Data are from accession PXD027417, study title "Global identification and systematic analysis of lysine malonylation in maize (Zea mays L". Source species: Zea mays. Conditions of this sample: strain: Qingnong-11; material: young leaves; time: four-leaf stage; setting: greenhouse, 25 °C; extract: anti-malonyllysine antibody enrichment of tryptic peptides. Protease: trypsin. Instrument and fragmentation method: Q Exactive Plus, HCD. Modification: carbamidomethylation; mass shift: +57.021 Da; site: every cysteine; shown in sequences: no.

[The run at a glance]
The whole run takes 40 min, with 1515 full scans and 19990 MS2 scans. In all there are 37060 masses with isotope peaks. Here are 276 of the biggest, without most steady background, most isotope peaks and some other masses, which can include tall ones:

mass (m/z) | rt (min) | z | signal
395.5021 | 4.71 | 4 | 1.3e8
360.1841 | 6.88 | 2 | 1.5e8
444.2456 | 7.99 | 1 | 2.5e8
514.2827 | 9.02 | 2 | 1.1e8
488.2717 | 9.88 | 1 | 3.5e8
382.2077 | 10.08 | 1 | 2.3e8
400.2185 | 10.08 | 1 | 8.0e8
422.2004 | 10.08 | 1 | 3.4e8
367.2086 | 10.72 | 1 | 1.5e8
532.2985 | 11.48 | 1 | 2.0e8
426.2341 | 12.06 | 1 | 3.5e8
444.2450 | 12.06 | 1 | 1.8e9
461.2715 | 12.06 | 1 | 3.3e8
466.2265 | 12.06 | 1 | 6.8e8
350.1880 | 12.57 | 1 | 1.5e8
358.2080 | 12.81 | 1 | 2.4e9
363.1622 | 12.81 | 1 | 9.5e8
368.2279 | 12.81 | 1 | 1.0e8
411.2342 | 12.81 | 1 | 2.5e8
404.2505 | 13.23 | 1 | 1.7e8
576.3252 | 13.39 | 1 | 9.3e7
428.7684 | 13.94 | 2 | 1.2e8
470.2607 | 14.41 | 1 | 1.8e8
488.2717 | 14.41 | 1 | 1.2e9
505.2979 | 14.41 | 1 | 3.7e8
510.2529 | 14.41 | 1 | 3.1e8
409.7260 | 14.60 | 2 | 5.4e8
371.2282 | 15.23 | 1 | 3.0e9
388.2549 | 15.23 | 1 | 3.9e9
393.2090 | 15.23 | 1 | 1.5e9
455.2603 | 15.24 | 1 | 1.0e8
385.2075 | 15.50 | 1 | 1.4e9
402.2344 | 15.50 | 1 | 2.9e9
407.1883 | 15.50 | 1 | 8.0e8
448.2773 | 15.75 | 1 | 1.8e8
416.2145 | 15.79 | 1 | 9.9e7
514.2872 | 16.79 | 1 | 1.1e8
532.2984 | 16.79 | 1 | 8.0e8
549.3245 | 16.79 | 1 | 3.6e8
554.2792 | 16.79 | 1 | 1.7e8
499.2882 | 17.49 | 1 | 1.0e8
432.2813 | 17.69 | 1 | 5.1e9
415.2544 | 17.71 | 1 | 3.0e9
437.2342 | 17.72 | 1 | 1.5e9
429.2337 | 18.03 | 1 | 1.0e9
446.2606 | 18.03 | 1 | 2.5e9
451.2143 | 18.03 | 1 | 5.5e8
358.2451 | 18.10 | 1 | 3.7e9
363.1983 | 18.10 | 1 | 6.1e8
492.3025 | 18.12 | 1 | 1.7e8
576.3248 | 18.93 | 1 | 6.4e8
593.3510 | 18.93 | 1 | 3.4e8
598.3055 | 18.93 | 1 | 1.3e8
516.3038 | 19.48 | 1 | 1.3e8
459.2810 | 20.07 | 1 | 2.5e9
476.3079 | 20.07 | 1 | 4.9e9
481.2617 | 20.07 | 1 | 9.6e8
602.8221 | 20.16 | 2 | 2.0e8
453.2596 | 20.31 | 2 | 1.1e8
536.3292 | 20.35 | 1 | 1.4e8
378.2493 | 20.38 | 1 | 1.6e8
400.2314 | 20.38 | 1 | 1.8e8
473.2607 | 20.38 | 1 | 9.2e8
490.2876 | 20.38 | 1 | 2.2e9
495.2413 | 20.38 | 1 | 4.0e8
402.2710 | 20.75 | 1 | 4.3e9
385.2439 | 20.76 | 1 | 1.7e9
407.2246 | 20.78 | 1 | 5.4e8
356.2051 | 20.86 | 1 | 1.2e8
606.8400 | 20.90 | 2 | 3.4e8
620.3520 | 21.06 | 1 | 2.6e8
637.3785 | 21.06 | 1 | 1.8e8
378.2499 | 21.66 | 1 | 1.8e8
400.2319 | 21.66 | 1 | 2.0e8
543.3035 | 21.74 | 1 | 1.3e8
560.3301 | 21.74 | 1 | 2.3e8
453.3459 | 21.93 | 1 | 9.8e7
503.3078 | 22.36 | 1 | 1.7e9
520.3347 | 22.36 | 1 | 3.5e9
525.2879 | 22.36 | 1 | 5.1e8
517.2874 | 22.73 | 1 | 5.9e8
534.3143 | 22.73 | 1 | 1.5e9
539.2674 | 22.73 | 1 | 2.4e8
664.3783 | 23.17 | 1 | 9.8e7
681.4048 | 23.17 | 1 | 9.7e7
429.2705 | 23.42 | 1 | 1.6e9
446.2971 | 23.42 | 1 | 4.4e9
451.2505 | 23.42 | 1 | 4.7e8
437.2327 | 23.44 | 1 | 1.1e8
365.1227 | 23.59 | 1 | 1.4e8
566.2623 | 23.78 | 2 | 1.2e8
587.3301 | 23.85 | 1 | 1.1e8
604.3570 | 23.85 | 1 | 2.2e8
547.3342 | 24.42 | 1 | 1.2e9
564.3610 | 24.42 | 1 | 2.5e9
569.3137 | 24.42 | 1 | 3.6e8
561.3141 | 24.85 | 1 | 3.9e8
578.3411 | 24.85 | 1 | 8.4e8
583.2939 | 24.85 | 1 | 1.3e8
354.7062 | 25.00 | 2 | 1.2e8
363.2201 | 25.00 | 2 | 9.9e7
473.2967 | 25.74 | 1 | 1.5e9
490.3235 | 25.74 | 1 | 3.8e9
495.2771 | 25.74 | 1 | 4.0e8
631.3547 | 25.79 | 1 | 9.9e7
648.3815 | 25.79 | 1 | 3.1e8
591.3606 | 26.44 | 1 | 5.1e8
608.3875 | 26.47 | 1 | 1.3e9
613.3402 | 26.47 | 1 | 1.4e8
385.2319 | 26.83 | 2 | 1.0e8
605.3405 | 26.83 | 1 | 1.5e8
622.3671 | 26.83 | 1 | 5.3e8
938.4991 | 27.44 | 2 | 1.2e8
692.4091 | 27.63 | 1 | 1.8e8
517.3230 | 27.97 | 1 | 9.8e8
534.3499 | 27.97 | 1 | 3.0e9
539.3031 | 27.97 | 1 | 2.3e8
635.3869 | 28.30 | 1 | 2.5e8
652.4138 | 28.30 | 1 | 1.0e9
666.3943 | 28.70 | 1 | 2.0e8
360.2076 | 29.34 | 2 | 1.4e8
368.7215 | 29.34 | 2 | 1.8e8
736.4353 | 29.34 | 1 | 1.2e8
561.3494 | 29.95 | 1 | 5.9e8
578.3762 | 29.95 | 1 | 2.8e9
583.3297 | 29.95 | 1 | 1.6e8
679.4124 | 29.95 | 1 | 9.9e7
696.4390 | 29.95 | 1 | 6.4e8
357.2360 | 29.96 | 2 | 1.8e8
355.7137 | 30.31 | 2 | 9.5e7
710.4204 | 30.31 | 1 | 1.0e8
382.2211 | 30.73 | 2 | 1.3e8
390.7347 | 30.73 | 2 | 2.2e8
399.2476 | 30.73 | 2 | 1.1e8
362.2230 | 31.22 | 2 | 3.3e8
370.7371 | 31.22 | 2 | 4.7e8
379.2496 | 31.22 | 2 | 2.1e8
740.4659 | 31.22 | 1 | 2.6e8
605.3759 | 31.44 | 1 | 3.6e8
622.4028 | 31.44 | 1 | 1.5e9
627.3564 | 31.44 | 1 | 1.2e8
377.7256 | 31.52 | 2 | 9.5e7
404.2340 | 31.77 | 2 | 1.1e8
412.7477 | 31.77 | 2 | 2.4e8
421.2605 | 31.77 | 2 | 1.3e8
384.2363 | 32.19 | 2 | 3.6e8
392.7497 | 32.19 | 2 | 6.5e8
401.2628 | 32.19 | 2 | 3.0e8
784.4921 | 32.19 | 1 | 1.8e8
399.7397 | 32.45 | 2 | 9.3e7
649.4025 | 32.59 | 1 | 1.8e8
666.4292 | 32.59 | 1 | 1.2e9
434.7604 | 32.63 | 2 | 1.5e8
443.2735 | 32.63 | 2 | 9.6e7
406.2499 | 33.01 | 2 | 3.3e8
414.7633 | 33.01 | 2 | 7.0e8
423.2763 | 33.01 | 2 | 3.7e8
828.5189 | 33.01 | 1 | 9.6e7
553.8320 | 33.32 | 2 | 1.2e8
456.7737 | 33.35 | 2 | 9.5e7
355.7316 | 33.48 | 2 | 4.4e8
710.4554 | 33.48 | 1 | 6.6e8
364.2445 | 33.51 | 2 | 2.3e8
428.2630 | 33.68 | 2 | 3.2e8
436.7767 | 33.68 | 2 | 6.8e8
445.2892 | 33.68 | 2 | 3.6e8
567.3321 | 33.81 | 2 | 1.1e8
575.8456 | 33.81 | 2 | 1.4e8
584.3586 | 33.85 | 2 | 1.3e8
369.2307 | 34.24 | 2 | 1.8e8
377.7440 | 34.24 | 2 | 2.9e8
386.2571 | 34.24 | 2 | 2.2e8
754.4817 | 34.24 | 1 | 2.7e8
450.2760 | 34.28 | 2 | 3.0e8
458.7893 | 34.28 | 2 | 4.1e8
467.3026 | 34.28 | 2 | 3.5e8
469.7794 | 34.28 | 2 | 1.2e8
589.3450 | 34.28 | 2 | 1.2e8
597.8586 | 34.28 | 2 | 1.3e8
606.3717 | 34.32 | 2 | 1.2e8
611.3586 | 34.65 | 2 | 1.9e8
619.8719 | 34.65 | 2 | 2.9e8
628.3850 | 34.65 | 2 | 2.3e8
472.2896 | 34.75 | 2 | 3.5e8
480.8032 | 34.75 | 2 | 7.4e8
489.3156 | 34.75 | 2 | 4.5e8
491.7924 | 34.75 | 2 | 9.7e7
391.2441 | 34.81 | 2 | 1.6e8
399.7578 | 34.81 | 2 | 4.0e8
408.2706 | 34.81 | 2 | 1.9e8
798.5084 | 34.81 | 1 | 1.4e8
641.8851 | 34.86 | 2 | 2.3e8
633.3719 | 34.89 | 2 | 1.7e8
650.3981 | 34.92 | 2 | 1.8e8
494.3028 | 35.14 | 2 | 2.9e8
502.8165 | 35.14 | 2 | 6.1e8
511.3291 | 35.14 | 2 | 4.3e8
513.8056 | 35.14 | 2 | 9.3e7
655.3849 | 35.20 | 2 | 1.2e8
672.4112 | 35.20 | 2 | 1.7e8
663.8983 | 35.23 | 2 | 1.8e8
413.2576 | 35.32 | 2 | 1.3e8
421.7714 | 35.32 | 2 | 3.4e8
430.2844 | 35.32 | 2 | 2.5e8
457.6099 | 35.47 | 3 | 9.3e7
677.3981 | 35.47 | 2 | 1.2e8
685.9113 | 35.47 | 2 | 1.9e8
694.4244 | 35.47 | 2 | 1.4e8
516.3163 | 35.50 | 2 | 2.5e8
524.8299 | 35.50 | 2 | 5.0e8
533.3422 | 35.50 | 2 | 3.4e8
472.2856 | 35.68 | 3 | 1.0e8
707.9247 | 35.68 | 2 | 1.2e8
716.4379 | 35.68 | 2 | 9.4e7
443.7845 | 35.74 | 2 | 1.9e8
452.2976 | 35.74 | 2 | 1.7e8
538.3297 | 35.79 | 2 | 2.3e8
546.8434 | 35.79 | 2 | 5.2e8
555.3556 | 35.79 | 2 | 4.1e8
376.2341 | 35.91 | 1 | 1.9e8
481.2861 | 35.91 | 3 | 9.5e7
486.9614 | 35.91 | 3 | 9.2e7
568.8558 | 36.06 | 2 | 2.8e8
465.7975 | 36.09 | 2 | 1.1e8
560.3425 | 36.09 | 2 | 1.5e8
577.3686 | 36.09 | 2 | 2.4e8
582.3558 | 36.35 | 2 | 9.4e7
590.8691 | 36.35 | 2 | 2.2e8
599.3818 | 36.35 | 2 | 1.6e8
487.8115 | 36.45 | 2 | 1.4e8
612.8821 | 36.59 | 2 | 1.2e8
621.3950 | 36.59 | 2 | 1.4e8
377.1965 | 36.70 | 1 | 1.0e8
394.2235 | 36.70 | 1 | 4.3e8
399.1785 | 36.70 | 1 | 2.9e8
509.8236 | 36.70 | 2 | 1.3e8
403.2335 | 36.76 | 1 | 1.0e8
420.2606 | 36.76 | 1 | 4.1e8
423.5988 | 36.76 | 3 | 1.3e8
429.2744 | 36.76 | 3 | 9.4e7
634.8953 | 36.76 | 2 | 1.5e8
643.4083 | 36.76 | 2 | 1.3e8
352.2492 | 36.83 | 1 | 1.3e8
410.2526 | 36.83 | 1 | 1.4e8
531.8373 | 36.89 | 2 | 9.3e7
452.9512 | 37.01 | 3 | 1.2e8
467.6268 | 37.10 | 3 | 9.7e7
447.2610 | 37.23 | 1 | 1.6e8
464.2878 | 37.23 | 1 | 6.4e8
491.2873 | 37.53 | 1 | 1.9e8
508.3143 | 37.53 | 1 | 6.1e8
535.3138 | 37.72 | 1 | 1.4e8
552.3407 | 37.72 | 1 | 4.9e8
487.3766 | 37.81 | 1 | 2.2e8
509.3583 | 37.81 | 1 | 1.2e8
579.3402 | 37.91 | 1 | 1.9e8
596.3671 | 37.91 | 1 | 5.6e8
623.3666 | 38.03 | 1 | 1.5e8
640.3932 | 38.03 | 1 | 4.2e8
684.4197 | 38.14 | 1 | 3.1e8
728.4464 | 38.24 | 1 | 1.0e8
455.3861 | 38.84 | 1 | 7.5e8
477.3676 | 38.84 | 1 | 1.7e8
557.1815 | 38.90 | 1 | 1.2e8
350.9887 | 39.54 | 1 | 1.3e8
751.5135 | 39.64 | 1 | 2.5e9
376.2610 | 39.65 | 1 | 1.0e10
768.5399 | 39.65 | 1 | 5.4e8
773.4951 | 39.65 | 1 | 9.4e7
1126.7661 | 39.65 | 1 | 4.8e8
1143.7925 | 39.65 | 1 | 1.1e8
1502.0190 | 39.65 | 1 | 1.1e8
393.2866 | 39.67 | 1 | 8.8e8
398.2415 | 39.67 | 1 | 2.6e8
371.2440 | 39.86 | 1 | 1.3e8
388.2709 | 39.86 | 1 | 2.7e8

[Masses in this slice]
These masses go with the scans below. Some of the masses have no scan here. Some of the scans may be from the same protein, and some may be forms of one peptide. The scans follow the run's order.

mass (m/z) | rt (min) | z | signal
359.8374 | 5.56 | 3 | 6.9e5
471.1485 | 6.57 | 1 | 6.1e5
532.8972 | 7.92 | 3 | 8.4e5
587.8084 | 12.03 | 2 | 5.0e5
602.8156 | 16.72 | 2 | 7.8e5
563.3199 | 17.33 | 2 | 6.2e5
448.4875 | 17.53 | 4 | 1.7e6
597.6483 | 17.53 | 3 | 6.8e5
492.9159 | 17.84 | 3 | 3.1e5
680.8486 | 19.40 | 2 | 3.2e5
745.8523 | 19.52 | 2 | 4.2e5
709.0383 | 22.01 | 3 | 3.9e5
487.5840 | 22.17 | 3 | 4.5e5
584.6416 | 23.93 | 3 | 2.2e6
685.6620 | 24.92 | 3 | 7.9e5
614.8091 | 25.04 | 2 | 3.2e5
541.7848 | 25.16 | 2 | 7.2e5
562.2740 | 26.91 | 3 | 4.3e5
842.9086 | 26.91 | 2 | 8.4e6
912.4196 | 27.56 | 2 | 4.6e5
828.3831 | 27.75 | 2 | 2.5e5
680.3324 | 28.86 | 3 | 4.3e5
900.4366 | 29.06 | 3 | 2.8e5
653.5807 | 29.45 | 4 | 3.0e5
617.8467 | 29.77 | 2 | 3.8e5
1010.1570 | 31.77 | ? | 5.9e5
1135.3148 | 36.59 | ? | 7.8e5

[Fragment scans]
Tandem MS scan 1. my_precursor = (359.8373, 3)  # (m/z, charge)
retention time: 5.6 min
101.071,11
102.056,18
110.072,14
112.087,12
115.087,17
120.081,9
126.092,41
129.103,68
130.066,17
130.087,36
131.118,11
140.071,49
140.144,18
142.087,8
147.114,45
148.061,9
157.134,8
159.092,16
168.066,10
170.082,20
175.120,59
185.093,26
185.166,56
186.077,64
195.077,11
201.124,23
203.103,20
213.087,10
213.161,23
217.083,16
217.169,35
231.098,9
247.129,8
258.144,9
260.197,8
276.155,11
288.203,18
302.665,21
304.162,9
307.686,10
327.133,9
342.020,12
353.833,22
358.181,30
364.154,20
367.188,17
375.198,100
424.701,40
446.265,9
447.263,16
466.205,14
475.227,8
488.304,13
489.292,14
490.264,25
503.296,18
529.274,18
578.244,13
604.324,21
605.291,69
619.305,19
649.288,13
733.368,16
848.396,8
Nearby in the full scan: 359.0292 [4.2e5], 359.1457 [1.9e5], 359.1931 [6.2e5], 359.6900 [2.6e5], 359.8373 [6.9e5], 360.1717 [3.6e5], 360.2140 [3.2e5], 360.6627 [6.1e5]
Peak annotations: y1-H2O = 129.103, y1 = 147.114, y6++ = 424.701, y1-NH3 = 130.087, y5-H2O++ = 358.181, parent-H2O+++ = 353.833, y4 = 604.324, y4++ = 302.665, b6-H2O++ = 364.154, imm(E) = 102.056, y5++ = 367.188, y5 = 733.368, imm(W) = 159.092, y3 = 489.292, b7++ = 466.205, imm(R-NH3) = 112.087, a1 = 101.071, b2-NH3 = 213.087, b3-H2O = 327.133, y7++ = 475.227, y6 = 848.396
Putative IDs: {"QTDEDRWK": "near certain, 99%"}
Source protein: Ribulose bisphosphate carboxylase/oxygenase activase, chloroplastic (RCA1, Q9ZT00)

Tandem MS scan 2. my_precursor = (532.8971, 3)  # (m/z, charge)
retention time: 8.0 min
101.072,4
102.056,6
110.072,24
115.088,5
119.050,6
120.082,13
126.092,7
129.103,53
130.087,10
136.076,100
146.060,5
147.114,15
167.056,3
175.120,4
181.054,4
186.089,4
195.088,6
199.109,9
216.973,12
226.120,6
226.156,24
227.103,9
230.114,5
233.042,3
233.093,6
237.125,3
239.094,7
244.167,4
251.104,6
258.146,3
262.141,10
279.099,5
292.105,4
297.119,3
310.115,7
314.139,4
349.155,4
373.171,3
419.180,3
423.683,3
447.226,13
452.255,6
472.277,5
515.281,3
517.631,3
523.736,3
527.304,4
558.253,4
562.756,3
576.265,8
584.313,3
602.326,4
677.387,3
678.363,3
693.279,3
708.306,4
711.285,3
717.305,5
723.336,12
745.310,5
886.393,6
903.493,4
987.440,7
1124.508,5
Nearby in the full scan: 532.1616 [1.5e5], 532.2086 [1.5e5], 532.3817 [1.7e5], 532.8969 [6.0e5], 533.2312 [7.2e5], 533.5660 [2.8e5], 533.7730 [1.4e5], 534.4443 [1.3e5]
Peak annotations: imm(Y) = 136.076, y1-H2O = 129.103, imm(H) = 110.072, y1 = 147.114, imm(F) = 120.082, y4 = 447.226, y6 = 723.336, y2 = 262.141, y1-NH3 = 130.087, y5 = 576.265, y8 = 987.440, int DGH = 310.115, imm(E) = 102.056, int GH = 195.088, a2 = 251.104, y7 = 886.393, y9 = 1124.508, y12++ = 717.305, b2 = 279.099, y12-H2O++ = 708.306, int GQ = 186.089, imm(Q) = 101.072, y5-H2O = 558.253, y9++ = 562.756, b6-H2O = 693.279, y3-NH3 = 373.171, b6 = 711.285
Putative IDs: {"YDGHHTYFEGQDK": "near certain, 99%"}
Source protein: Photosynthetic NDH subunit of subcomplex B 5 chloroplastic (LOC100274305, B4G054)

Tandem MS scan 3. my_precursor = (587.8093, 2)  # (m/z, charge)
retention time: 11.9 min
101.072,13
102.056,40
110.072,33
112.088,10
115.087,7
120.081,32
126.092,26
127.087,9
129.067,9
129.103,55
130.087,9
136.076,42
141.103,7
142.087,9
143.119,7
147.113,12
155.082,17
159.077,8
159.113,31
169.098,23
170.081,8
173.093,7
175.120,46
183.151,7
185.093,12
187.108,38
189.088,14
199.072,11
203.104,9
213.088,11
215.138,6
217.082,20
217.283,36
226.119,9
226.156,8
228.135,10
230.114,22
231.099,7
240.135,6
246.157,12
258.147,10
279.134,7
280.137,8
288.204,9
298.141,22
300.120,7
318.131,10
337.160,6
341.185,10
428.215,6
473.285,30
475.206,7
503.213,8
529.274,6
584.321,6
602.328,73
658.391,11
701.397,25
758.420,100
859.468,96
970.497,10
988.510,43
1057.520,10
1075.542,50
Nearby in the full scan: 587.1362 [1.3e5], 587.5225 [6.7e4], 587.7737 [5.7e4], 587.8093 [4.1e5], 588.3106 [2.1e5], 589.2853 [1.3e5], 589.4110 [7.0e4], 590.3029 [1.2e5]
Peak annotations: y7 = 758.420, y8 = 859.468, y5 = 602.328, y10 = 1075.542, y1 = 175.120, y9 = 988.510, imm(E) = 102.056, b2 = 187.108, a2 = 159.113, y4 = 473.285, y6 = 701.397, b2-H2O = 169.098, b3-H2O = 298.141, int SE = 217.082, int SE-CO = 189.088, y2 = 246.157, int SE-H2O = 199.072, int ET-H2O = 213.088, int TGV = 258.147, int SET = 318.131, y9-H2O = 970.497, int NI = 228.135, imm(R-NH3) = 112.088, int ET-CO = 203.104, int TG = 159.077, int SET-H2O = 300.120, int ET = 231.099, y10-H2O++ = 529.274, int ENIA = 428.215, y5-H2O = 584.321, int TGV-H2O = 240.135
Putative IDs: {"VSETGVENIAR": "near certain, 99%"}
Source protein: Ribulose bisphosphate carboxylase/oxygenase activase, chloroplastic (RCA1, Q9ZT00)

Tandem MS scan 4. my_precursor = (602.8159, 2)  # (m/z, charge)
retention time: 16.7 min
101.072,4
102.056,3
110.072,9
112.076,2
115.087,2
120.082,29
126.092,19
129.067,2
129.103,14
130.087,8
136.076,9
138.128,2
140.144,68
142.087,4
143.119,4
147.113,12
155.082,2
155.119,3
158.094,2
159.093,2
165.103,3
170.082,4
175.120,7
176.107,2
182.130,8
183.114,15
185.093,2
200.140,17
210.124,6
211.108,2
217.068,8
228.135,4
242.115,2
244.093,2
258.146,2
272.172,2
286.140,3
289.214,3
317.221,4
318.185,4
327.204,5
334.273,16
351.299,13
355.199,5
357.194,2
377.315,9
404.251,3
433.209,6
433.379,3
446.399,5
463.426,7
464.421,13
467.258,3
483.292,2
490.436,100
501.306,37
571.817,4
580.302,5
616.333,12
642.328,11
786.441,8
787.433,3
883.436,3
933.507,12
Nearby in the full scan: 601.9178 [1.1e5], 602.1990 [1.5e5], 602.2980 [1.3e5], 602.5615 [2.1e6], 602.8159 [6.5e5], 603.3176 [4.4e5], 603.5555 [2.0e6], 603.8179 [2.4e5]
Peak annotations: y5 = 501.306, imm(F) = 120.082, a2 = 200.140, y1-H2O = 129.103, y6 = 616.333, y1 = 147.113, y1-NH3 = 130.087, b2-H2O = 210.124, int PSGI = 355.199, y3 = 317.221, a1 = 101.072, b2 = 228.135, y4 = 404.251, b2-NH3 = 211.108, int PSG = 242.115, y5-H2O = 483.292, int SGI = 258.146, b3-H2O = 357.194
Putative IDs: {"QVFK[Malonyl]DPSGIK": "very likely, 95%"}
Source protein: 3-oxoacyl-[acyl-carrier-protein] synthase (ZEAMMB73_Zm00001d037108, A0A1D6LUH4)

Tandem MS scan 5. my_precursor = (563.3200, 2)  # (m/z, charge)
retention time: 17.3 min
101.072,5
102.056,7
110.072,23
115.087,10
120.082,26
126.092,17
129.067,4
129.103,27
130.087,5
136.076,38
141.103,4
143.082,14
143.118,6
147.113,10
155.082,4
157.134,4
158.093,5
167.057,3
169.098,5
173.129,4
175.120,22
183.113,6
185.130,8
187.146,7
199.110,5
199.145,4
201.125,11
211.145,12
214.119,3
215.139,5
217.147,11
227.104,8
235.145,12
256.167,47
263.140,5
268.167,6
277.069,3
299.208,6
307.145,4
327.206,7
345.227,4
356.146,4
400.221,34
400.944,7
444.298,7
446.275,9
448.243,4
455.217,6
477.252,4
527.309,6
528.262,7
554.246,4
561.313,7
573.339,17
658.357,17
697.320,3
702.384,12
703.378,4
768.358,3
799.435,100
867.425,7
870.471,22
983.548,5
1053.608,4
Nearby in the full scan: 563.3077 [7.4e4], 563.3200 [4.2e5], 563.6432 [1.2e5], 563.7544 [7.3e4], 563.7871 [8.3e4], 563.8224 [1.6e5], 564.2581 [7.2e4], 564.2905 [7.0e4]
Peak annotations: y7 = 799.435, b3 = 256.167, y7++ = 400.221, y8 = 870.471, y1 = 175.120, y5 = 573.339, b2 = 143.082, y6 = 702.384, a2 = 115.087, int PE = 227.104, int AL = 185.130, imm(E) = 102.056, y4 = 444.298, b4 = 327.206, a4 = 299.208, int PEEV = 455.217, int PE-CO = 199.110, int AP = 169.098, y9 = 983.548, y1-NH3 = 158.093, int AP-CO = 141.103, int AL-CO = 157.134, int PEE = 356.146, y6 M+1 = 703.378, int VV = 199.145, y3 = 345.227
Putative IDs: {"AALAPEEVVAR": "near certain, 99%"}
Source protein: Caffeic acid 3-O-methyltransferase (COMT, Q06509)

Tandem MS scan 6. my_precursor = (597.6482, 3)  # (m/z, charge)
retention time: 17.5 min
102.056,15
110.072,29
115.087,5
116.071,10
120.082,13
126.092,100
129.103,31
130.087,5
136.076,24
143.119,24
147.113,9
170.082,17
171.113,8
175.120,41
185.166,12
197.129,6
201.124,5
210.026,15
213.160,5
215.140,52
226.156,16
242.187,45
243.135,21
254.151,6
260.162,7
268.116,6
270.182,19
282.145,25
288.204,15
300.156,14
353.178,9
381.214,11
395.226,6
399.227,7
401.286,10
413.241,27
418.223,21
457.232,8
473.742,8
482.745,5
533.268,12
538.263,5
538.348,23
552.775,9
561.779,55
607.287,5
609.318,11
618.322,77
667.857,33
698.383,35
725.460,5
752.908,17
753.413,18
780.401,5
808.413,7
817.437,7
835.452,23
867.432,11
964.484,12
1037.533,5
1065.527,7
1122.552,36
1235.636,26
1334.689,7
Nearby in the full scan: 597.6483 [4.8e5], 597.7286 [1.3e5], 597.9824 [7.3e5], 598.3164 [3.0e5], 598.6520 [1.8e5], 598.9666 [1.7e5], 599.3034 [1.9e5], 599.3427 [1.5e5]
Peak annotations: y10++ = 618.322, y9++ = 561.779, a2 = 215.140, y1 = 175.120, y9 = 1122.552, y5 = 698.383, y11++ = 667.857, imm(H) = 110.072, y10 = 1235.636, int LG-CO = 143.119, y4 = 538.348, y6++ = 418.223, b2 = 243.135, int VLG = 270.182, imm(E) = 102.056, y2 = 288.204, y7 = 964.484, int VL-CO = 185.166, y8++ = 533.268, y10-H2O++ = 609.318, y3 = 401.286, y9-H2O++ = 552.775, int LG = 171.113, b3 = 457.232, y7-H2O++ = 473.742, y8 = 1065.527, int VL = 213.160, y7++ = 482.745
Putative IDs: {"LEK[Malonyl]VLGTEHCHILR": "near certain, 99%"}
Source protein: Sucrose synthase 2 (SUS1, P49036)

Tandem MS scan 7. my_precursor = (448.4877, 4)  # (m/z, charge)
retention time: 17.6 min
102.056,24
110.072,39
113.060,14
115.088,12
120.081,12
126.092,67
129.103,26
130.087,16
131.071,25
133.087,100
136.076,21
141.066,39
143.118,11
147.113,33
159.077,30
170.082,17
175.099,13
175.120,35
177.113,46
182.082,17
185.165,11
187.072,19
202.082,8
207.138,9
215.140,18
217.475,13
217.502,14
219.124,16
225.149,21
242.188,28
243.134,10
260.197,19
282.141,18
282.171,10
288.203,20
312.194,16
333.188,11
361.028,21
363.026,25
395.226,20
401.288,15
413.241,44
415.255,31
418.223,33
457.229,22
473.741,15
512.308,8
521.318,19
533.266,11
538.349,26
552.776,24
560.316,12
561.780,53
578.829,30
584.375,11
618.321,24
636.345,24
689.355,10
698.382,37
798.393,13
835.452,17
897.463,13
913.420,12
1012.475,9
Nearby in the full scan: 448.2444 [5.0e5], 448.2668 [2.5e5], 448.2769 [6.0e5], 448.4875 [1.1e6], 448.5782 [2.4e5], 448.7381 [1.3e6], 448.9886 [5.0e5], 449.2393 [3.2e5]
The same neutral mass as scan 6, at another charge and at about the same time. Recurring here: that scan's y2, y3, y4, y5, y6++, y8++, y9++ and y10++.
Peak annotations: y9++ = 561.780, imm(H) = 110.072, y5 = 698.382, y1 = 175.120, y6++ = 418.223, y4 = 538.349, y10++ = 618.321, y9-H2O++ = 552.776, imm(E) = 102.056, b3 = 457.229, y2 = 288.203, y4-NH3 = 521.318, a2 = 215.140, y7-H2O++ = 473.741, y3 = 401.288, y8++ = 533.266, b2 = 243.134
Putative IDs: {"LEK[Malonyl]VLGTEHCHILR": "near certain, 99%"}
Source protein: Sucrose synthase 2 (SUS1, P49036)

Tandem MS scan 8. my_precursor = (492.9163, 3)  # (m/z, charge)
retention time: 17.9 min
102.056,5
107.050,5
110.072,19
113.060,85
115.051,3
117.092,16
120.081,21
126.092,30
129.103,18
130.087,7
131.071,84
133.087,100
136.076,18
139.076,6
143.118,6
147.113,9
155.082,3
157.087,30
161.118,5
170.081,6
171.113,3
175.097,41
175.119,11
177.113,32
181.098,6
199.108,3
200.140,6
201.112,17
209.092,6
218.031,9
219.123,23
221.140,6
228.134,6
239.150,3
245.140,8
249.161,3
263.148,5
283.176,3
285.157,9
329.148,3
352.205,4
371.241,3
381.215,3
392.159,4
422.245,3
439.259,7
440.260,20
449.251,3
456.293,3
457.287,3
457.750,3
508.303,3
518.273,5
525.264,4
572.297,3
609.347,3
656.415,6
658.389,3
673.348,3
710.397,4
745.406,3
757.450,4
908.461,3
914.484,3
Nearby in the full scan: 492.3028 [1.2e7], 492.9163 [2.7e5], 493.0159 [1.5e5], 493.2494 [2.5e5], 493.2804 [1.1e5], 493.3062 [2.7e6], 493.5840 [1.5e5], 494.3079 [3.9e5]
Peak annotations: imm(F) = 120.081, imm(H) = 110.072, y1-H2O = 129.103, imm(Y) = 136.076, y1 = 147.113, y1-NH3 = 130.087, b2-H2O = 209.092, a1 = 102.056, y4 = 518.273, y7 = 908.461, y6 = 745.406, a2 = 199.108, y3 = 381.215
Putative IDs: {"EPNNLYNIHSFK as its M+1 isotope": "very likely, 85%"}

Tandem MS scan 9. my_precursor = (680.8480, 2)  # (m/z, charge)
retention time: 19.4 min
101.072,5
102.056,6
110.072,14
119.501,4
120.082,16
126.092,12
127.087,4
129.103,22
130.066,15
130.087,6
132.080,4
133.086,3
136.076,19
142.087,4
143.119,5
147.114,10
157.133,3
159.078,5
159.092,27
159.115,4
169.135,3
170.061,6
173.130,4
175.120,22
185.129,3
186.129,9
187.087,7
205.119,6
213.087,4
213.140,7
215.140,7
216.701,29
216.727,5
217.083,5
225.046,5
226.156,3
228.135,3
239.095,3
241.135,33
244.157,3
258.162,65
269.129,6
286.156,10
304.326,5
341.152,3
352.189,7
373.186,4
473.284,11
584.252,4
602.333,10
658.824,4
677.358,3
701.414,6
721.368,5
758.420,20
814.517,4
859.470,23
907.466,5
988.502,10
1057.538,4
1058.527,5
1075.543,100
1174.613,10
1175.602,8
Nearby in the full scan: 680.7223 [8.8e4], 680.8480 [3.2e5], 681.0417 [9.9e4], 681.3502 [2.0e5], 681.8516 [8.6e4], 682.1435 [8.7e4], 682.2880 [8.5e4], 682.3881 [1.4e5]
Compared with scan 3, the neutral mass is about 186.08 Da heavier. The peaks in common include that scan's y1, y4, y5, y7, y8, y9 and y10. Shifted by that mass: that scan's b2 to 373.186 (b3 here).
Peak annotations: y10 = 1075.543, a2 = 258.162, imm(W) = 159.092, y8 = 859.470, y1 = 175.120, y7 = 758.420, y4 = 473.284, b2 = 286.156, y11 = 1174.613, y5 = 602.333, y9 = 988.502, y11 M+1 = 1175.602, imm(E) = 102.056, int TG = 159.078, y10-NH3 = 1058.527, int SE = 217.083, b3 = 373.186, y10-H2O = 1057.538, int IA-CO = 157.133, int IA = 185.129, int NI = 228.135
Putative IDs: {"WVSETGVENIAR": "near certain, 99%"}
Source protein: Ribulose bisphosphate carboxylase/oxygenase activase, chloroplastic (RCA1, Q9ZT00)

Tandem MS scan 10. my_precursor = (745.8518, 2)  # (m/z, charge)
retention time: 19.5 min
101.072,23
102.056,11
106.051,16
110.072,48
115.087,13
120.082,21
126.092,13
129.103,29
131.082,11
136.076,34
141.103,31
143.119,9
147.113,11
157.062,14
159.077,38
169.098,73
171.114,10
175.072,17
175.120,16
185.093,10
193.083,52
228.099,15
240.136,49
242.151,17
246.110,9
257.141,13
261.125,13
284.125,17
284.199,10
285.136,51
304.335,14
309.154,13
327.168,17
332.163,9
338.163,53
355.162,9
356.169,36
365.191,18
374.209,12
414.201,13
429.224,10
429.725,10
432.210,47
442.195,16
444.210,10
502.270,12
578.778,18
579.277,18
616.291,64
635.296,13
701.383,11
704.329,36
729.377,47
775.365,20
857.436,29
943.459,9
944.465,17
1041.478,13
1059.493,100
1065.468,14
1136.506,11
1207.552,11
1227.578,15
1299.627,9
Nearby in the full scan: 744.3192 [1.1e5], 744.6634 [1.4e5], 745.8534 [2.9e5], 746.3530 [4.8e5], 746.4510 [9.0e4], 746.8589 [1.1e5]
Peak annotations: b9 = 1059.493, int AP = 169.098, b5 = 616.291, b3-H2O = 338.163, y2 = 193.083, b2 = 285.136, int PAA = 240.136, imm(H) = 110.072, b6 = 729.377, y5 = 432.210, int AS = 159.077, int PYLQSD = 704.329, imm(Y) = 136.076, int AP-CO = 141.103, b7 = 857.436, imm(Q) = 101.072, imm(F) = 120.082, b10++ M+1 = 579.277, b10++ = 578.778, int DPA = 284.125, int PAAS = 327.168, y2-H2O = 175.072, int LQ = 242.151, b8 = 944.465, y1 = 106.051, b11 = 1227.578, b9-H2O = 1041.478, a2 = 257.141, int PY = 261.125, y5-H2O = 414.201, int PYLQ = 502.270, int PYL = 374.209, a6 = 701.383, int AS-CO = 131.082, b7++ M+1 = 429.725, b7++ = 429.224, int LQSD = 444.210, y3-H2O = 246.110, int APY = 332.163, int DPAA = 355.162
Putative IDs: {"HFAPYLQSDPAASS": "near certain, 99%"}
Source protein: Nudix hydrolase domain-containing protein (Zm00014a_017261, A0A3L6G8W4)

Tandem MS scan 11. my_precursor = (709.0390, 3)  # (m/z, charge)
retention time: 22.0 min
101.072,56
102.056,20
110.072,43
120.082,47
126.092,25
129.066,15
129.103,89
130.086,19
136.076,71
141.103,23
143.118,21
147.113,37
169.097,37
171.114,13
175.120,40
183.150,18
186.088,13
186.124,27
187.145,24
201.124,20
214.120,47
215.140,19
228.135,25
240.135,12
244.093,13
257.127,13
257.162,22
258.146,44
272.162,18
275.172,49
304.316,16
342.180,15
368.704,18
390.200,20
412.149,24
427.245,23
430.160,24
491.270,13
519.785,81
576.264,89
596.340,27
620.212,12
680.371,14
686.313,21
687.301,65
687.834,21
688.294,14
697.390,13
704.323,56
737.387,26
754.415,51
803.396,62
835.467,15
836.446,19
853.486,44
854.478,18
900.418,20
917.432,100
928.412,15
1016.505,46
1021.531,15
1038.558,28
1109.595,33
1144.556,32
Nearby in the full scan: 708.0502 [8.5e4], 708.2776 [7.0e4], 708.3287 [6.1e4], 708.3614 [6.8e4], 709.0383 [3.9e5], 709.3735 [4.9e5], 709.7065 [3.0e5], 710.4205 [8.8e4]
Peak annotations: y8 = 917.432, y5 = 576.264, y1-H2O = 129.103, y6-NH3 = 687.301, y7 = 803.396, y6 = 704.323, imm(Q) = 101.072, b8 = 754.415, y2 = 275.172, int VN = 214.120, y9 = 1016.505, b9 = 853.486, y2-NH3 = 258.146, y1 = 147.113, b2 = 169.097, b12 = 1109.595, y11 = 1144.556, b11 = 1038.558, b6 = 596.340, int VN-CO = 186.124, b8-NH3 = 737.387, int NL = 228.135, int QGED = 430.160, int LT-CO = 187.145, a2 = 141.103, y2-H2O = 257.162, y6-H2O = 686.313, int AV-CO = 143.118, int IS = 201.124, y8-NH3 = 900.418, imm(E) = 102.056, y3 = 390.200, int LT = 215.140, y1-NH3 = 130.086, b9-NH3 = 836.446, b9 M+1 = 854.478, int LTG = 272.162, int GA = 129.066, b9-H2O = 835.467, int NVQ = 342.180, b11-NH3 = 1021.531, y6-NH3 M+1 = 688.294, b7-NH3 = 680.371, int QG = 186.088, int DQ = 244.093, int QGA = 257.127, int AV = 171.114, b7 = 697.390
Putative IDs: {"APISNLTGVQGAVNVQGEDQK": "near certain, 99%"}
Source protein: Fructose-1,6-bisphosphatase, chloroplastic (LOC100216767, A0A1D6JXJ7)

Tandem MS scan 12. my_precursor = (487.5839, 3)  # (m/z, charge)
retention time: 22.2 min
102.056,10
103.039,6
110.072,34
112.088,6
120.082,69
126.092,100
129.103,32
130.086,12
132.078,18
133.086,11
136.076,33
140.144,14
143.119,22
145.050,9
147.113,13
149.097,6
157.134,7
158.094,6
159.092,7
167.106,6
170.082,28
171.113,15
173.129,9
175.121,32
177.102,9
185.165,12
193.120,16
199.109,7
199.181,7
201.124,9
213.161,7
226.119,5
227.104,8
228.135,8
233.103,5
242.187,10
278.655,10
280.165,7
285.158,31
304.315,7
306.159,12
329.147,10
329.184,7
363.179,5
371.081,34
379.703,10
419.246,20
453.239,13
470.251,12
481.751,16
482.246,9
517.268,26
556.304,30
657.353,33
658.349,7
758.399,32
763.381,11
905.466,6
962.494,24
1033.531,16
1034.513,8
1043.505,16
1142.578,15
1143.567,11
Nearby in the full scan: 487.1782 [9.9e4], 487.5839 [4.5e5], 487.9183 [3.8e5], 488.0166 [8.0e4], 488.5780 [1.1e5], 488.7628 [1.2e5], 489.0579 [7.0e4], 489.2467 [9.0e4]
Peak annotations: imm(F) = 120.082, imm(H) = 110.072, y5 = 657.353, y1 = 175.121, y6 = 758.399, y4 = 556.304, y9++ = 517.268, y8 = 962.494, y3 = 419.246, y9 = 1033.531, y8++ = 481.751, y2 = 306.159, y4++ = 278.655, y6++ = 379.703, b2 = 329.147, y8++ M+1 = 482.246, int VAG = 228.135, y5 M+1 = 658.349, y5++ = 329.184, y1-NH3 = 158.094, imm(R-NH3) = 112.088
Putative IDs: {"NK[Malonyl]VAGFTTHLMR": "near certain, 99%"}
Source protein: 40S ribosomal protein S17-4 (RPS17D, A0A8J8XDY2)

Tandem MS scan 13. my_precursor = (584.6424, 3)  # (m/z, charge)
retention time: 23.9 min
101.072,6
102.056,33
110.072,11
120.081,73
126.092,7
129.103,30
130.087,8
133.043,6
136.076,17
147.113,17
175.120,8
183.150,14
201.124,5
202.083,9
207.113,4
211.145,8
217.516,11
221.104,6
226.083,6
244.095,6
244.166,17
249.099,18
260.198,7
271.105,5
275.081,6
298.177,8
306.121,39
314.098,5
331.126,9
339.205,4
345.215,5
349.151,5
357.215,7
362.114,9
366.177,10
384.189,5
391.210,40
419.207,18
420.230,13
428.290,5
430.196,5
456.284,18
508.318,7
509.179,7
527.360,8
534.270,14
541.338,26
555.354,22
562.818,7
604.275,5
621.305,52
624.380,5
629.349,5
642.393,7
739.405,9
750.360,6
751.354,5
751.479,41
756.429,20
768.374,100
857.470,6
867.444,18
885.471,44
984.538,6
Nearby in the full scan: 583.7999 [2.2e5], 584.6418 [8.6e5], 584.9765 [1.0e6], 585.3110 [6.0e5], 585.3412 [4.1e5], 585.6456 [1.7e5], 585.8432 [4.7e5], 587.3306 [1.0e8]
Peak annotations: y6 = 768.374, imm(F) = 120.081, y5 = 621.305, b8 = 885.471, imm(E) = 102.056, y1-H2O = 129.103, b5 = 555.354, b7 = 756.429, y7 = 867.444, b4 = 456.284, y1 = 147.113, y4 = 534.270, y3 = 420.230, int SNC = 362.114, int SN = 202.083, int SNE = 331.126, b7-NH3 = 739.405, y1-NH3 = 130.087, a5 = 527.360, int FSNC = 509.179, b3 = 357.215, y2 = 260.198, b9 = 984.538, a8 = 857.470, int NC = 275.081, y6-H2O = 750.360, imm(C(cam)) = 133.043, int NE = 244.095, int NE-H2O = 226.083, a4 = 428.290, y6-NH3 = 751.354, b6-H2O = 624.380, int FSN = 349.151, y5-NH3 = 604.275, int VSNE = 430.196, b3-H2O = 339.205
Putative IDs: {"KLDVVSNEVFSNCLK": "near certain, 99%"}
Source protein: Fructose-1,6-bisphosphatase, chloroplastic (LOC100216767, A0A1D6JXJ7)

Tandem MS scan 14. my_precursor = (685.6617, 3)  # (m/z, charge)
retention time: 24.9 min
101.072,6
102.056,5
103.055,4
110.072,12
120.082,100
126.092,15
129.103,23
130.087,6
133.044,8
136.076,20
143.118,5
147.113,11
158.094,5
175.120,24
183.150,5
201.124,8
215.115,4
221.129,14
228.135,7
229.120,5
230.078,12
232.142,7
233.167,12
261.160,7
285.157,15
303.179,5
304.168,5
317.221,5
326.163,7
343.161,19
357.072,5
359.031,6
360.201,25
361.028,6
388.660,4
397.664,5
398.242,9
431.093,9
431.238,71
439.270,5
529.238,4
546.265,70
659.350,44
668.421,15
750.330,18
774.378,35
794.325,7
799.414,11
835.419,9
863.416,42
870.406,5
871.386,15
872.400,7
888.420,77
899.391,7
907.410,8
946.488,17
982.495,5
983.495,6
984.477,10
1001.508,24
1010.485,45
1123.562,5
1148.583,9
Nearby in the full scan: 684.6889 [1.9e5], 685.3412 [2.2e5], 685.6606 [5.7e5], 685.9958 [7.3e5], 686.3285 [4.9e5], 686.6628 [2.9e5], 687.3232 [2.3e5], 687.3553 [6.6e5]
Peak annotations: imm(F) = 120.082, y9 = 888.420, y5 = 431.238, y6 = 546.265, y7 = 659.350, y8 = 774.378, y4 = 360.201, y10 = 1001.508, y1 = 175.120, int IND = 343.161, int LF-CO = 233.167, int ND = 230.078, y10-NH3 = 984.477, y11 = 1148.583, b7 = 907.410, imm(C(cam)) = 133.044, int DL-CO = 201.124, y2 = 232.142, b6 = 794.325, int IN = 228.135, int LF = 261.160, y10-H2O = 983.495, y9-H2O = 870.406, b6++ = 397.664, y1-NH3 = 158.094, int DL = 229.120, y3 = 303.179, y2-NH3 = 215.115, b6-H2O++ = 388.660
Putative IDs: {"KGK[Malonyl]M[Oxidation]SCLFINDLDAGAGR": "very likely, 95%", "K[Malonyl]GKM[Oxidation]SCLFINDLDAGAGR": "long shot, 5%"}
Source protein: Ribulose bisphosphate carboxylase/oxygenase activase, chloroplastic (RCA1, Q9ZT00)

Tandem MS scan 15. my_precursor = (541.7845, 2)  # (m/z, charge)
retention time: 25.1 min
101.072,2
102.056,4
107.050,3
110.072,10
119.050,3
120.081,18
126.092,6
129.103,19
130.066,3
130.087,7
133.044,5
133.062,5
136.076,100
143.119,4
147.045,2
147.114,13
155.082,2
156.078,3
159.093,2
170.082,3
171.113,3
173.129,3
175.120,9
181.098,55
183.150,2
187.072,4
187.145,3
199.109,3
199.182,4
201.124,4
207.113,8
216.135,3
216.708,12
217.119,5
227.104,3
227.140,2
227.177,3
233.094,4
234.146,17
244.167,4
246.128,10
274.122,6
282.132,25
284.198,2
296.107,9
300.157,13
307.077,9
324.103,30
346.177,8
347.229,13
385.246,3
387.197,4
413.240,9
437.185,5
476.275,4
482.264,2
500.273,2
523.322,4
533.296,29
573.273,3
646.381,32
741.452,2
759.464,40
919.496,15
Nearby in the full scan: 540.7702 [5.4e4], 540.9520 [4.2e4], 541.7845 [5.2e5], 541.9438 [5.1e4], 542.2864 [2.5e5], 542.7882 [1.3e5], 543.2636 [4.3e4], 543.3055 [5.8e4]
Peak annotations: imm(Y) = 136.076, y7 = 759.464, y6 = 646.381, b2 = 324.103, y5 = 533.296, y1-H2O = 129.103, y2 = 234.146, y8 = 919.496, y3 = 347.229, int LGE = 300.157, y1 = 147.114, int CL-CO = 246.128, a2 = 296.107, int LLGE = 413.240, y1-NH3 = 130.087, int CL = 274.122, y2-NH3 = 217.119, imm(C(cam)) = 133.044, b3 = 437.185, y4 = 476.275, int GE = 187.072, int LG-CO = 143.119, int LS = 201.124, imm(E) = 102.056, int LL-CO = 199.182, int LG = 171.113, y2-H2O = 216.135, int LS-CO = 173.129, int LL = 227.177, y7-H2O = 741.452, int LLG = 284.198
Putative IDs: {"YCLLGELSK": "near certain, 99%"}
Source protein: 60S ribosomal protein L13a (B6TKD3)

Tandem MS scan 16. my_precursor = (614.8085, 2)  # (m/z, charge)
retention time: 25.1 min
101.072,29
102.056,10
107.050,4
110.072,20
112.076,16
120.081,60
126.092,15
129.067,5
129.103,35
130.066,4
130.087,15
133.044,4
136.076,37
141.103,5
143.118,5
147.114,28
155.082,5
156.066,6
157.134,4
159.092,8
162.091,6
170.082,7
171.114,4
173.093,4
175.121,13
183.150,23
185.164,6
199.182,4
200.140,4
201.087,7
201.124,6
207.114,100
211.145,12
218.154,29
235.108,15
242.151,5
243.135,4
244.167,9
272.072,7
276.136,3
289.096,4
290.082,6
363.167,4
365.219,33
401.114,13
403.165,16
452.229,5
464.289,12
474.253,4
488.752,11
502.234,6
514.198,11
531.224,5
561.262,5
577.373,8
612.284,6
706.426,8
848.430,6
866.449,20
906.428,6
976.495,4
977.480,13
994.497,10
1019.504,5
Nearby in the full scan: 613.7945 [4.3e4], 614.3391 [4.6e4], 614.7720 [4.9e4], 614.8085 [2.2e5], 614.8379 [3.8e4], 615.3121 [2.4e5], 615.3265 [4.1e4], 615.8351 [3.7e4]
Peak annotations: a2 = 207.114, imm(F) = 120.081, y1-H2O = 129.103, y3 = 365.219, imm(Q) = 101.072, y2 = 218.154, y1 = 147.114, y7 = 866.449, int CEL = 403.165, b2 = 235.108, y1-NH3 = 130.087, y8-NH3 = 977.480, y4 = 464.289, y8-H2O++ = 488.752, imm(E) = 102.056, y8 = 994.497, y5 = 577.373, int CE-H2O = 272.072, y7-H2O = 848.430, y2-NH3 = 201.124, int CELV = 502.234, int CE = 290.082, int QCEL = 531.224, y2-H2O = 200.140, y8-H2O = 976.495, imm(C(cam)) = 133.044, b3 = 363.167, int QC = 289.096, int EL = 243.135, int FQ = 276.136
Putative IDs: {"SFQCELVFAK": "near certain, 99%"}
Source protein: Ribulose bisphosphate carboxylase/oxygenase activase, chloroplastic (RCA1, Q9ZT00)

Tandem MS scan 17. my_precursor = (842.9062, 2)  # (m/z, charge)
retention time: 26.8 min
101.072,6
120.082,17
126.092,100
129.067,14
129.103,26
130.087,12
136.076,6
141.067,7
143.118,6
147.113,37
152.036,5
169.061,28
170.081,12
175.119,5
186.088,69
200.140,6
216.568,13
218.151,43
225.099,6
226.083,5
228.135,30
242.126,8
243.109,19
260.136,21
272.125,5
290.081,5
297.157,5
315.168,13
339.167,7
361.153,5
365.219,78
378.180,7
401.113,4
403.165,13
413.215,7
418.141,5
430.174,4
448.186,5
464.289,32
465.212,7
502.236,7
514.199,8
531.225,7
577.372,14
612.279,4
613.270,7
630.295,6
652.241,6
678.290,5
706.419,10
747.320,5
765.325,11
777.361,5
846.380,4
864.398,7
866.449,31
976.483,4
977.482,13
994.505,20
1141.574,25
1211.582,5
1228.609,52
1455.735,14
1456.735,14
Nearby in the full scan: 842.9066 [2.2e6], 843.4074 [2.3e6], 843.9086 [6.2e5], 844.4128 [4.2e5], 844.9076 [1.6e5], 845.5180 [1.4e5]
Compared with scan 16, this peptide measures about 456.20 Da heavier. Recurring here: scan 16's y1, y2, y3, y4, y5, y7 and y8.
Peak annotations: y3 = 365.219, b2 = 186.088, y10 = 1228.609, y2 = 218.151, y1 = 147.113, y4 = 464.289, y7 = 866.449, b2-NH3 = 169.061, y1-H2O = 129.103, y9 = 1141.574, y8 = 994.505, b3 = 243.109, imm(F) = 120.082, y5 = 577.372, y8-NH3 = 977.482, int CEL = 403.165, y1-NH3 = 130.087, y6 = 706.419, int QCEL = 531.225, int CELV = 502.236, y2-H2O = 200.140, b3-H2O = 225.099, imm(Q) = 101.072, int CE = 290.081, int GK[Malonyl] = 272.125, int QCE = 418.141, y10-NH3 = 1211.582, b3-NH3 = 226.083
Putative IDs: {"GQGK[Malonyl]SFQCELVFAK": "near certain, 99%"}
Source protein: Ribulose bisphosphate carboxylase/oxygenase activase, chloroplastic (RCA1, Q9ZT00)

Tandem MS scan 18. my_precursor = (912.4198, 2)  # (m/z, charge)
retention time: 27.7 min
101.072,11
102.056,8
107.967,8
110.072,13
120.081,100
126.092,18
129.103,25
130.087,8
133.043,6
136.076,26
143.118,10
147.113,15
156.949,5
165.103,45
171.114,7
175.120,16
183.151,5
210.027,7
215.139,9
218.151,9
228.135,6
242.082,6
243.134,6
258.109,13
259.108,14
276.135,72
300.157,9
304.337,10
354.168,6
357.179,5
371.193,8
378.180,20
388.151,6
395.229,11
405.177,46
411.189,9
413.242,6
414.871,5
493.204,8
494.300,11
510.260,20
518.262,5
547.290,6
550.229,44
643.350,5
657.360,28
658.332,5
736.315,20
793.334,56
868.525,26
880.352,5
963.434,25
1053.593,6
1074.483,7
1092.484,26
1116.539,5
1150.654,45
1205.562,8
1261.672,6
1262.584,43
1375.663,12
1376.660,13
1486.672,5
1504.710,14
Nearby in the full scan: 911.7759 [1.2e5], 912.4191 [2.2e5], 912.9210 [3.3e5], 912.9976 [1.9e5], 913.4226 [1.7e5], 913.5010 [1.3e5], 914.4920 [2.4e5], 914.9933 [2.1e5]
Peak annotations: imm(F) = 120.081, b2 = 276.135, y7 = 793.334, b3 = 405.177, y5 = 550.229, y1-H2O = 129.103, y6 = 736.315, y3 = 378.180, y1 = 147.113, b2-NH3 = 259.108, imm(Q) = 101.072, int ELG = 300.157, y2 = 218.151, y1-NH3 = 130.087, int QEL = 371.193, imm(E) = 102.056, y4 = 493.204, int ELGL = 413.242, imm(C(cam)) = 133.043, b3-NH3 = 388.151, b4 = 518.262
Putative IDs: {"FQELGLEK[Malonyl]GWGDCAK": "near certain, 99%"}
Source protein: Sucrose synthase 2 (SUS1, P49036)

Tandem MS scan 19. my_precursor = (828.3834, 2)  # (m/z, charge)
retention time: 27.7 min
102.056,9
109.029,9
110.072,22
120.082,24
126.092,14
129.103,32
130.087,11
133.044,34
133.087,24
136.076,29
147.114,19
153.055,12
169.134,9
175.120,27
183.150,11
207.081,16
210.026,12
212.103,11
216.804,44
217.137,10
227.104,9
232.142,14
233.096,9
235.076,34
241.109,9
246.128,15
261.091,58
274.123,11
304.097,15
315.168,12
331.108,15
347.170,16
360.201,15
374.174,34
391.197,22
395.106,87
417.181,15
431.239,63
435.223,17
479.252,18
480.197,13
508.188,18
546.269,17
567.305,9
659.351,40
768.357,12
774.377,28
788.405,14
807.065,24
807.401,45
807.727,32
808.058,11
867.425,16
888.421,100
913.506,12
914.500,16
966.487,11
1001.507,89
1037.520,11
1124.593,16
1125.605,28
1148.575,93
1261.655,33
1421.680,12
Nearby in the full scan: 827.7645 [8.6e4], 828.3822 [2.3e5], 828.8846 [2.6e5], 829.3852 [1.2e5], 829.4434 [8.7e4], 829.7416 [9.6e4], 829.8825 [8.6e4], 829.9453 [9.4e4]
Relative to scan 14, the neutral mass is about 399.21 Da lighter. Shared peaks include scan 14's y4, y5, y6, y7, y8, y9, y10 and y11. Moved by the same mass: scan 14's b6 to 395.106 (b3 here), b7 to 508.188 (b4 here).
Peak annotations: y9 = 888.421, y11 = 1148.575, y10 = 1001.507, b3 = 395.106, y5 = 431.239, y7 = 659.351, b2 = 235.076, imm(C(cam)) = 133.044, y12 = 1261.655, y8 = 774.377, y1 = 175.120, imm(F) = 120.082, b4 = 508.188, y6 = 546.269, a2 = 207.081, y4 = 360.201, b3-CH4SO = 331.108, int CL-CO = 246.128, y2 = 232.142, a4 = 480.197, y13 = 1421.680, int CL = 274.123
Putative IDs: {"M[Oxidation]SCLFINDLDAGAGR": "near certain, 99%"}
Source protein: Ribulose bisphosphate carboxylase/oxygenase activase, chloroplastic (RCA1, Q9ZT00)

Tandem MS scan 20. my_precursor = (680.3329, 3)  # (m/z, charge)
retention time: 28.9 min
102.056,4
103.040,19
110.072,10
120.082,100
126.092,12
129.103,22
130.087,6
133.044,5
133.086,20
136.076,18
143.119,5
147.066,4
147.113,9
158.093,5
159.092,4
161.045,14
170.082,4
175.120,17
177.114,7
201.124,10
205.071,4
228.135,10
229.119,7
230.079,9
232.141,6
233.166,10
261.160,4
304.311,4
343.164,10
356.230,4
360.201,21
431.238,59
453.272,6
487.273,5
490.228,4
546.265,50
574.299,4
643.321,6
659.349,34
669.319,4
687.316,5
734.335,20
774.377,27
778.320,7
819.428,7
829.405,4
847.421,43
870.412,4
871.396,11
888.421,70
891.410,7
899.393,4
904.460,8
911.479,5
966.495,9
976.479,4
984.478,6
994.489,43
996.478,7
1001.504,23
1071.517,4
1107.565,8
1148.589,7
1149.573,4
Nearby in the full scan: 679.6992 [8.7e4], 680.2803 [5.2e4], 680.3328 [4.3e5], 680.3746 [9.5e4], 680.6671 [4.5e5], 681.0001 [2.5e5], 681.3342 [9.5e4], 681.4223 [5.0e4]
Against scan 14, this peptide measures about 15.99 Da lighter. The peaks in common include that scan's y2, y4, y5, y6, y7, y8, y9 and y10. Shifted by that mass: scan 14's b6 to 778.320, b7 to 891.410.
Peak annotations: imm(F) = 120.082, y9 = 888.421, y5 = 431.238, y6 = 546.265, y7 = 659.349, y8 = 774.377, y10 = 1001.504, y4 = 360.201, y1 = 175.120, y9-NH3 = 871.396, int IND = 343.164, int IN = 228.135, int LF-CO = 233.166, int DL-CO = 201.124, int ND = 230.079, b6 = 778.320, int DL = 229.119, b7 = 891.410, y10-NH3 = 984.478, y2 = 232.141, imm(C(cam)) = 133.044, y1-NH3 = 158.093, y9-H2O = 870.412, int FIND = 490.228, int LF = 261.160
Putative IDs: {"KGK[Malonyl]MSCLFINDLDAGAGR": "likely, 80%", "K[Malonyl]GKMSCLFINDLDAGAGR": "long shot, 15%"}
Source protein: Ribulose bisphosphate carboxylase/oxygenase activase, chloroplastic (RCA1, Q9ZT00)

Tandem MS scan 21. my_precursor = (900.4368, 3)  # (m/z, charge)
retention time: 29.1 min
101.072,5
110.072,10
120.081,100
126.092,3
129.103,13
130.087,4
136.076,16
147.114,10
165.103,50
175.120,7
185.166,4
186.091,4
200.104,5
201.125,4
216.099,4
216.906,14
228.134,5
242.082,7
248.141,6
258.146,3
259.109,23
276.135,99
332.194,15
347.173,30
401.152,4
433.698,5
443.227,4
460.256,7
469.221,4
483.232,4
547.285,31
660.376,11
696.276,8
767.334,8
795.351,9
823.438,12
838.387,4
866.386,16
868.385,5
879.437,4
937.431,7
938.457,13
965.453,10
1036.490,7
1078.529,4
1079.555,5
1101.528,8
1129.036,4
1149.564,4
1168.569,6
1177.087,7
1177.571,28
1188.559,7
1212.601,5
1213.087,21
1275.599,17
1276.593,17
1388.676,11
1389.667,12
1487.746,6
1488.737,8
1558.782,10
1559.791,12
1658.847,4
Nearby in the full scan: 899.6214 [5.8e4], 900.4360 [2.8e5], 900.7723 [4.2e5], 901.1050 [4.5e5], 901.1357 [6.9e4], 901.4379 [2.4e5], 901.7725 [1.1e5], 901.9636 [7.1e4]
Peak annotations: imm(F) = 120.081, b2 = 276.135, y5 = 547.285, b3 = 347.173, b2-NH3 = 259.109, y11 M+1 = 1276.593, y11 = 1275.599, imm(Y) = 136.076, y3 = 332.194, y8 = 938.457, y1-H2O = 129.103, y14 M+1 = 1559.791, y7 = 823.438, y12 M+1 = 1389.667, y12 = 1388.676, y6 = 660.376, y14 = 1558.782, imm(H) = 110.072, y1 = 147.114, y9 = 1101.528, y13 M+1 = 1488.737, y10 = 1188.559, y4 = 460.256, a2 = 248.141, y13 = 1487.746, imm(Q) = 101.072, y23++ = 1212.601, int QA = 200.104, int LS = 201.125, int PMGD = 401.152, int QG = 186.091, int SQ = 216.099, y1-NH3 = 130.087, y4-NH3 = 443.227, y2-NH3 = 258.146
Putative IDs: {"FQAPMGDGTHVAVLSSYDYISQGQK": "near certain, 99%"}
Source protein: Ribulose bisphosphate carboxylase/oxygenase activase, chloroplastic (RCA1, Q9ZT00)

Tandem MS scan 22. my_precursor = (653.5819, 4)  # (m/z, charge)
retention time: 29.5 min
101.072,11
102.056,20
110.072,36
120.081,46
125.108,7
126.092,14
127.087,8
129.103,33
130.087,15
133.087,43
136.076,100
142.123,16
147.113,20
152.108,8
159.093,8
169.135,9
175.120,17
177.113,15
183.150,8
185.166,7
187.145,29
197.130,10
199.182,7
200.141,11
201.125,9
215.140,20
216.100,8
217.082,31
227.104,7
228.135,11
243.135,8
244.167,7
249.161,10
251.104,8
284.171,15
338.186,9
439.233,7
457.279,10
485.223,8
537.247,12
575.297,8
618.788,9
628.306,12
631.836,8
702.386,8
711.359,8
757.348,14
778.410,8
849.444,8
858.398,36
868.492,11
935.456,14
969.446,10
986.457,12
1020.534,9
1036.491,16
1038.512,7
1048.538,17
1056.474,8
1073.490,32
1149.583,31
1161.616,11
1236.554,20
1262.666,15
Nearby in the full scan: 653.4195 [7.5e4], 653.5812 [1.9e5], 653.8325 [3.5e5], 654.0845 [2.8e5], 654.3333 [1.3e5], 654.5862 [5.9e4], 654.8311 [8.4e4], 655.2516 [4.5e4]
Peak annotations: imm(Y) = 136.076, imm(H) = 110.072, y7 = 858.398, y1-H2O = 129.103, y9 = 1073.490, b10 = 1149.583, a2 = 187.145, y1 = 147.113, imm(E) = 102.056, b2 = 215.140, y10 = 1236.554, y2 = 284.171, b11 = 1262.666, y1-NH3 = 130.087, y6 = 757.348, y9++ = 537.247, y5 = 628.306, y8 = 986.457, imm(Q) = 101.072, b2-H2O = 197.130, int SL = 201.125, b9 = 1020.534, int SLH = 338.186, b7 = 778.410, int EI = 243.135, b10++ = 575.297, int SQ = 216.100, int PEIEEL = 711.359, int YS = 251.104, b11++ = 631.836, y8-NH3++ = 485.223, int TSLH = 439.233, int PE = 227.104
Putative IDs: {"LTSLHPEIEELLYSQTENTEHK": "near certain, 99%"}
Source protein: Sucrose synthase 2 (SUS1, P49036)

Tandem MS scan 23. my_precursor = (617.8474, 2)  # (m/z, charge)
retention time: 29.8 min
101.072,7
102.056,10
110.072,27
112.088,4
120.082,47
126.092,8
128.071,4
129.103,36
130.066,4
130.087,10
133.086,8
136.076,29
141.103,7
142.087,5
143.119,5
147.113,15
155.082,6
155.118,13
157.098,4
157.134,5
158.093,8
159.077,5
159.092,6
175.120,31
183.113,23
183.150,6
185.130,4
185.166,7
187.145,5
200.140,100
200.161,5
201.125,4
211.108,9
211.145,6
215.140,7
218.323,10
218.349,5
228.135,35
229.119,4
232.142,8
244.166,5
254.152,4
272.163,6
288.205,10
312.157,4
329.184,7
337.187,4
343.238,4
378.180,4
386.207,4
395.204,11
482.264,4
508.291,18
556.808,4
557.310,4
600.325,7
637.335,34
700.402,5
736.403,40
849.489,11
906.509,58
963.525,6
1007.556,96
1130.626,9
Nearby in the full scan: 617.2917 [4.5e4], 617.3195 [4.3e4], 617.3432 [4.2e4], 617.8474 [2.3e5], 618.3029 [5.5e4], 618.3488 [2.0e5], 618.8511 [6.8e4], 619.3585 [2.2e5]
Peak annotations: a2 = 200.140, y9 = 1007.556, y8 = 906.509, y6 = 736.403, b2 = 228.135, y5 = 637.335, y1 = 175.120, imm(Y) = 136.076, y4 = 508.291, y7 = 849.489, y3 = 395.204, imm(E) = 102.056, b2-NH3 = 211.108, y2 = 232.142, y1-NH3 = 158.093, int LT = 215.140, b3 = 329.184, int LTG = 272.163, int LT-CO = 187.145, int TG = 159.077, b4 = 386.207, y3-NH3 = 378.180, int LTG-H2O = 254.152, imm(R-NH3) = 112.088, b3-NH3 = 312.157, int VE-CO = 201.125, int VE = 229.119, b5-NH3 = 482.264
Putative IDs: {"NLTGLVELYGR": "near certain, 99%"}
Source protein: Sucrose synthase 2 (SUS1, P49036)

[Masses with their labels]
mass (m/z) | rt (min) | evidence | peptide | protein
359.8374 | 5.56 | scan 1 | QTDEDRWK | RCA1
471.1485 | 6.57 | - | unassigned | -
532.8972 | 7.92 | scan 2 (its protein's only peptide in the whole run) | YDGHHTYFEGQDK | Photosynthetic NDH subunit of subcomplex B 5 chloroplastic (B4G054) (rests on one peptide)
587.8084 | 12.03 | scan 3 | VSETGVENIAR | RCA1
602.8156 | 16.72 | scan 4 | QVFK[Malonyl]DPSGIK | 3-oxoacyl-[acyl-carrier-protein] synthase (A0A1D6LUH4)
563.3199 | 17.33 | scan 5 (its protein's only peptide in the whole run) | AALAPEEVVAR | COMT (rests on one peptide)
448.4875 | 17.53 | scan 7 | LEK[Malonyl]VLGTEHCHILR | SUS1
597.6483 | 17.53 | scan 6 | LEK[Malonyl]VLGTEHCHILR | SUS1
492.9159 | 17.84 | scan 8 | EPNNLYNIHSFK as its M+1 isotope | -
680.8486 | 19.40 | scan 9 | WVSETGVENIAR | RCA1
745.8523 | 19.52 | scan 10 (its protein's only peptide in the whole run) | HFAPYLQSDPAASS | Nudix hydrolase domain-containing protein (A0A3L6G8W4) (rests on one peptide)
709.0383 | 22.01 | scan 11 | APISNLTGVQGAVNVQGEDQK | Fructose-1,6-bisphosphatase, chloroplastic (A0A1D6JXJ7)
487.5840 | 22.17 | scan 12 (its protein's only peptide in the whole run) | NK[Malonyl]VAGFTTHLMR | RPS17D (rests on one peptide)
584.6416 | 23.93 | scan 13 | KLDVVSNEVFSNCLK | Fructose-1,6-bisphosphatase, chloroplastic (A0A1D6JXJ7)
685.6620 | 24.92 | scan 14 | KGK[Malonyl]M[Oxidation]SCLFINDLDAGAGR (site uncertain) | RCA1
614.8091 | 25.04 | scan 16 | SFQCELVFAK | RCA1
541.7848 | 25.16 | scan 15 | YCLLGELSK | 60S ribosomal protein L13a (B6TKD3)
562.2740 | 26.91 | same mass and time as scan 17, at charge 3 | GQGK[Malonyl]SFQCELVFAK | RCA1
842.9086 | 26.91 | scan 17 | GQGK[Malonyl]SFQCELVFAK | RCA1
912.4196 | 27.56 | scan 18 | FQELGLEK[Malonyl]GWGDCAK | SUS1
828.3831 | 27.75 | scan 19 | M[Oxidation]SCLFINDLDAGAGR | RCA1
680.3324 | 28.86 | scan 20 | KGK[Malonyl]MSCLFINDLDAGAGR (site uncertain) | RCA1
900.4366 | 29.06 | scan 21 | FQAPMGDGTHVAVLSSYDYISQGQK | RCA1
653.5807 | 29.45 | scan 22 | LTSLHPEIEELLYSQTENTEHK | SUS1
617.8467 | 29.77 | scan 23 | NLTGLVELYGR | SUS1
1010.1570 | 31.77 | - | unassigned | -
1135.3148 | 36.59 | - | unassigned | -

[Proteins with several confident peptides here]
- Scans 1, 3, 9, 14, 16, 17, 19, 20 and 21: 8 peptides of Ribulose bisphosphate carboxylase/oxygenase activase, chloroplastic (RCA1, Q9ZT00). These scans cover residues 61-68, 92-116, 164-177, 215-232 and 356-367 of its 433 residues.
- Scans 6, 7, 18, 22 and 23: 4 peptides of Sucrose synthase 2 (SUS1, P49036). These scans cover residues 236-250, 356-369, 546-567 and 589-599 of its 816 residues.
- Scans 11 and 13: 2 peptides of Fructose-1,6-bisphosphatase, chloroplastic (LOC100216767, A0A1D6JXJ7). These scans cover residues 118-153 of its 413 residues.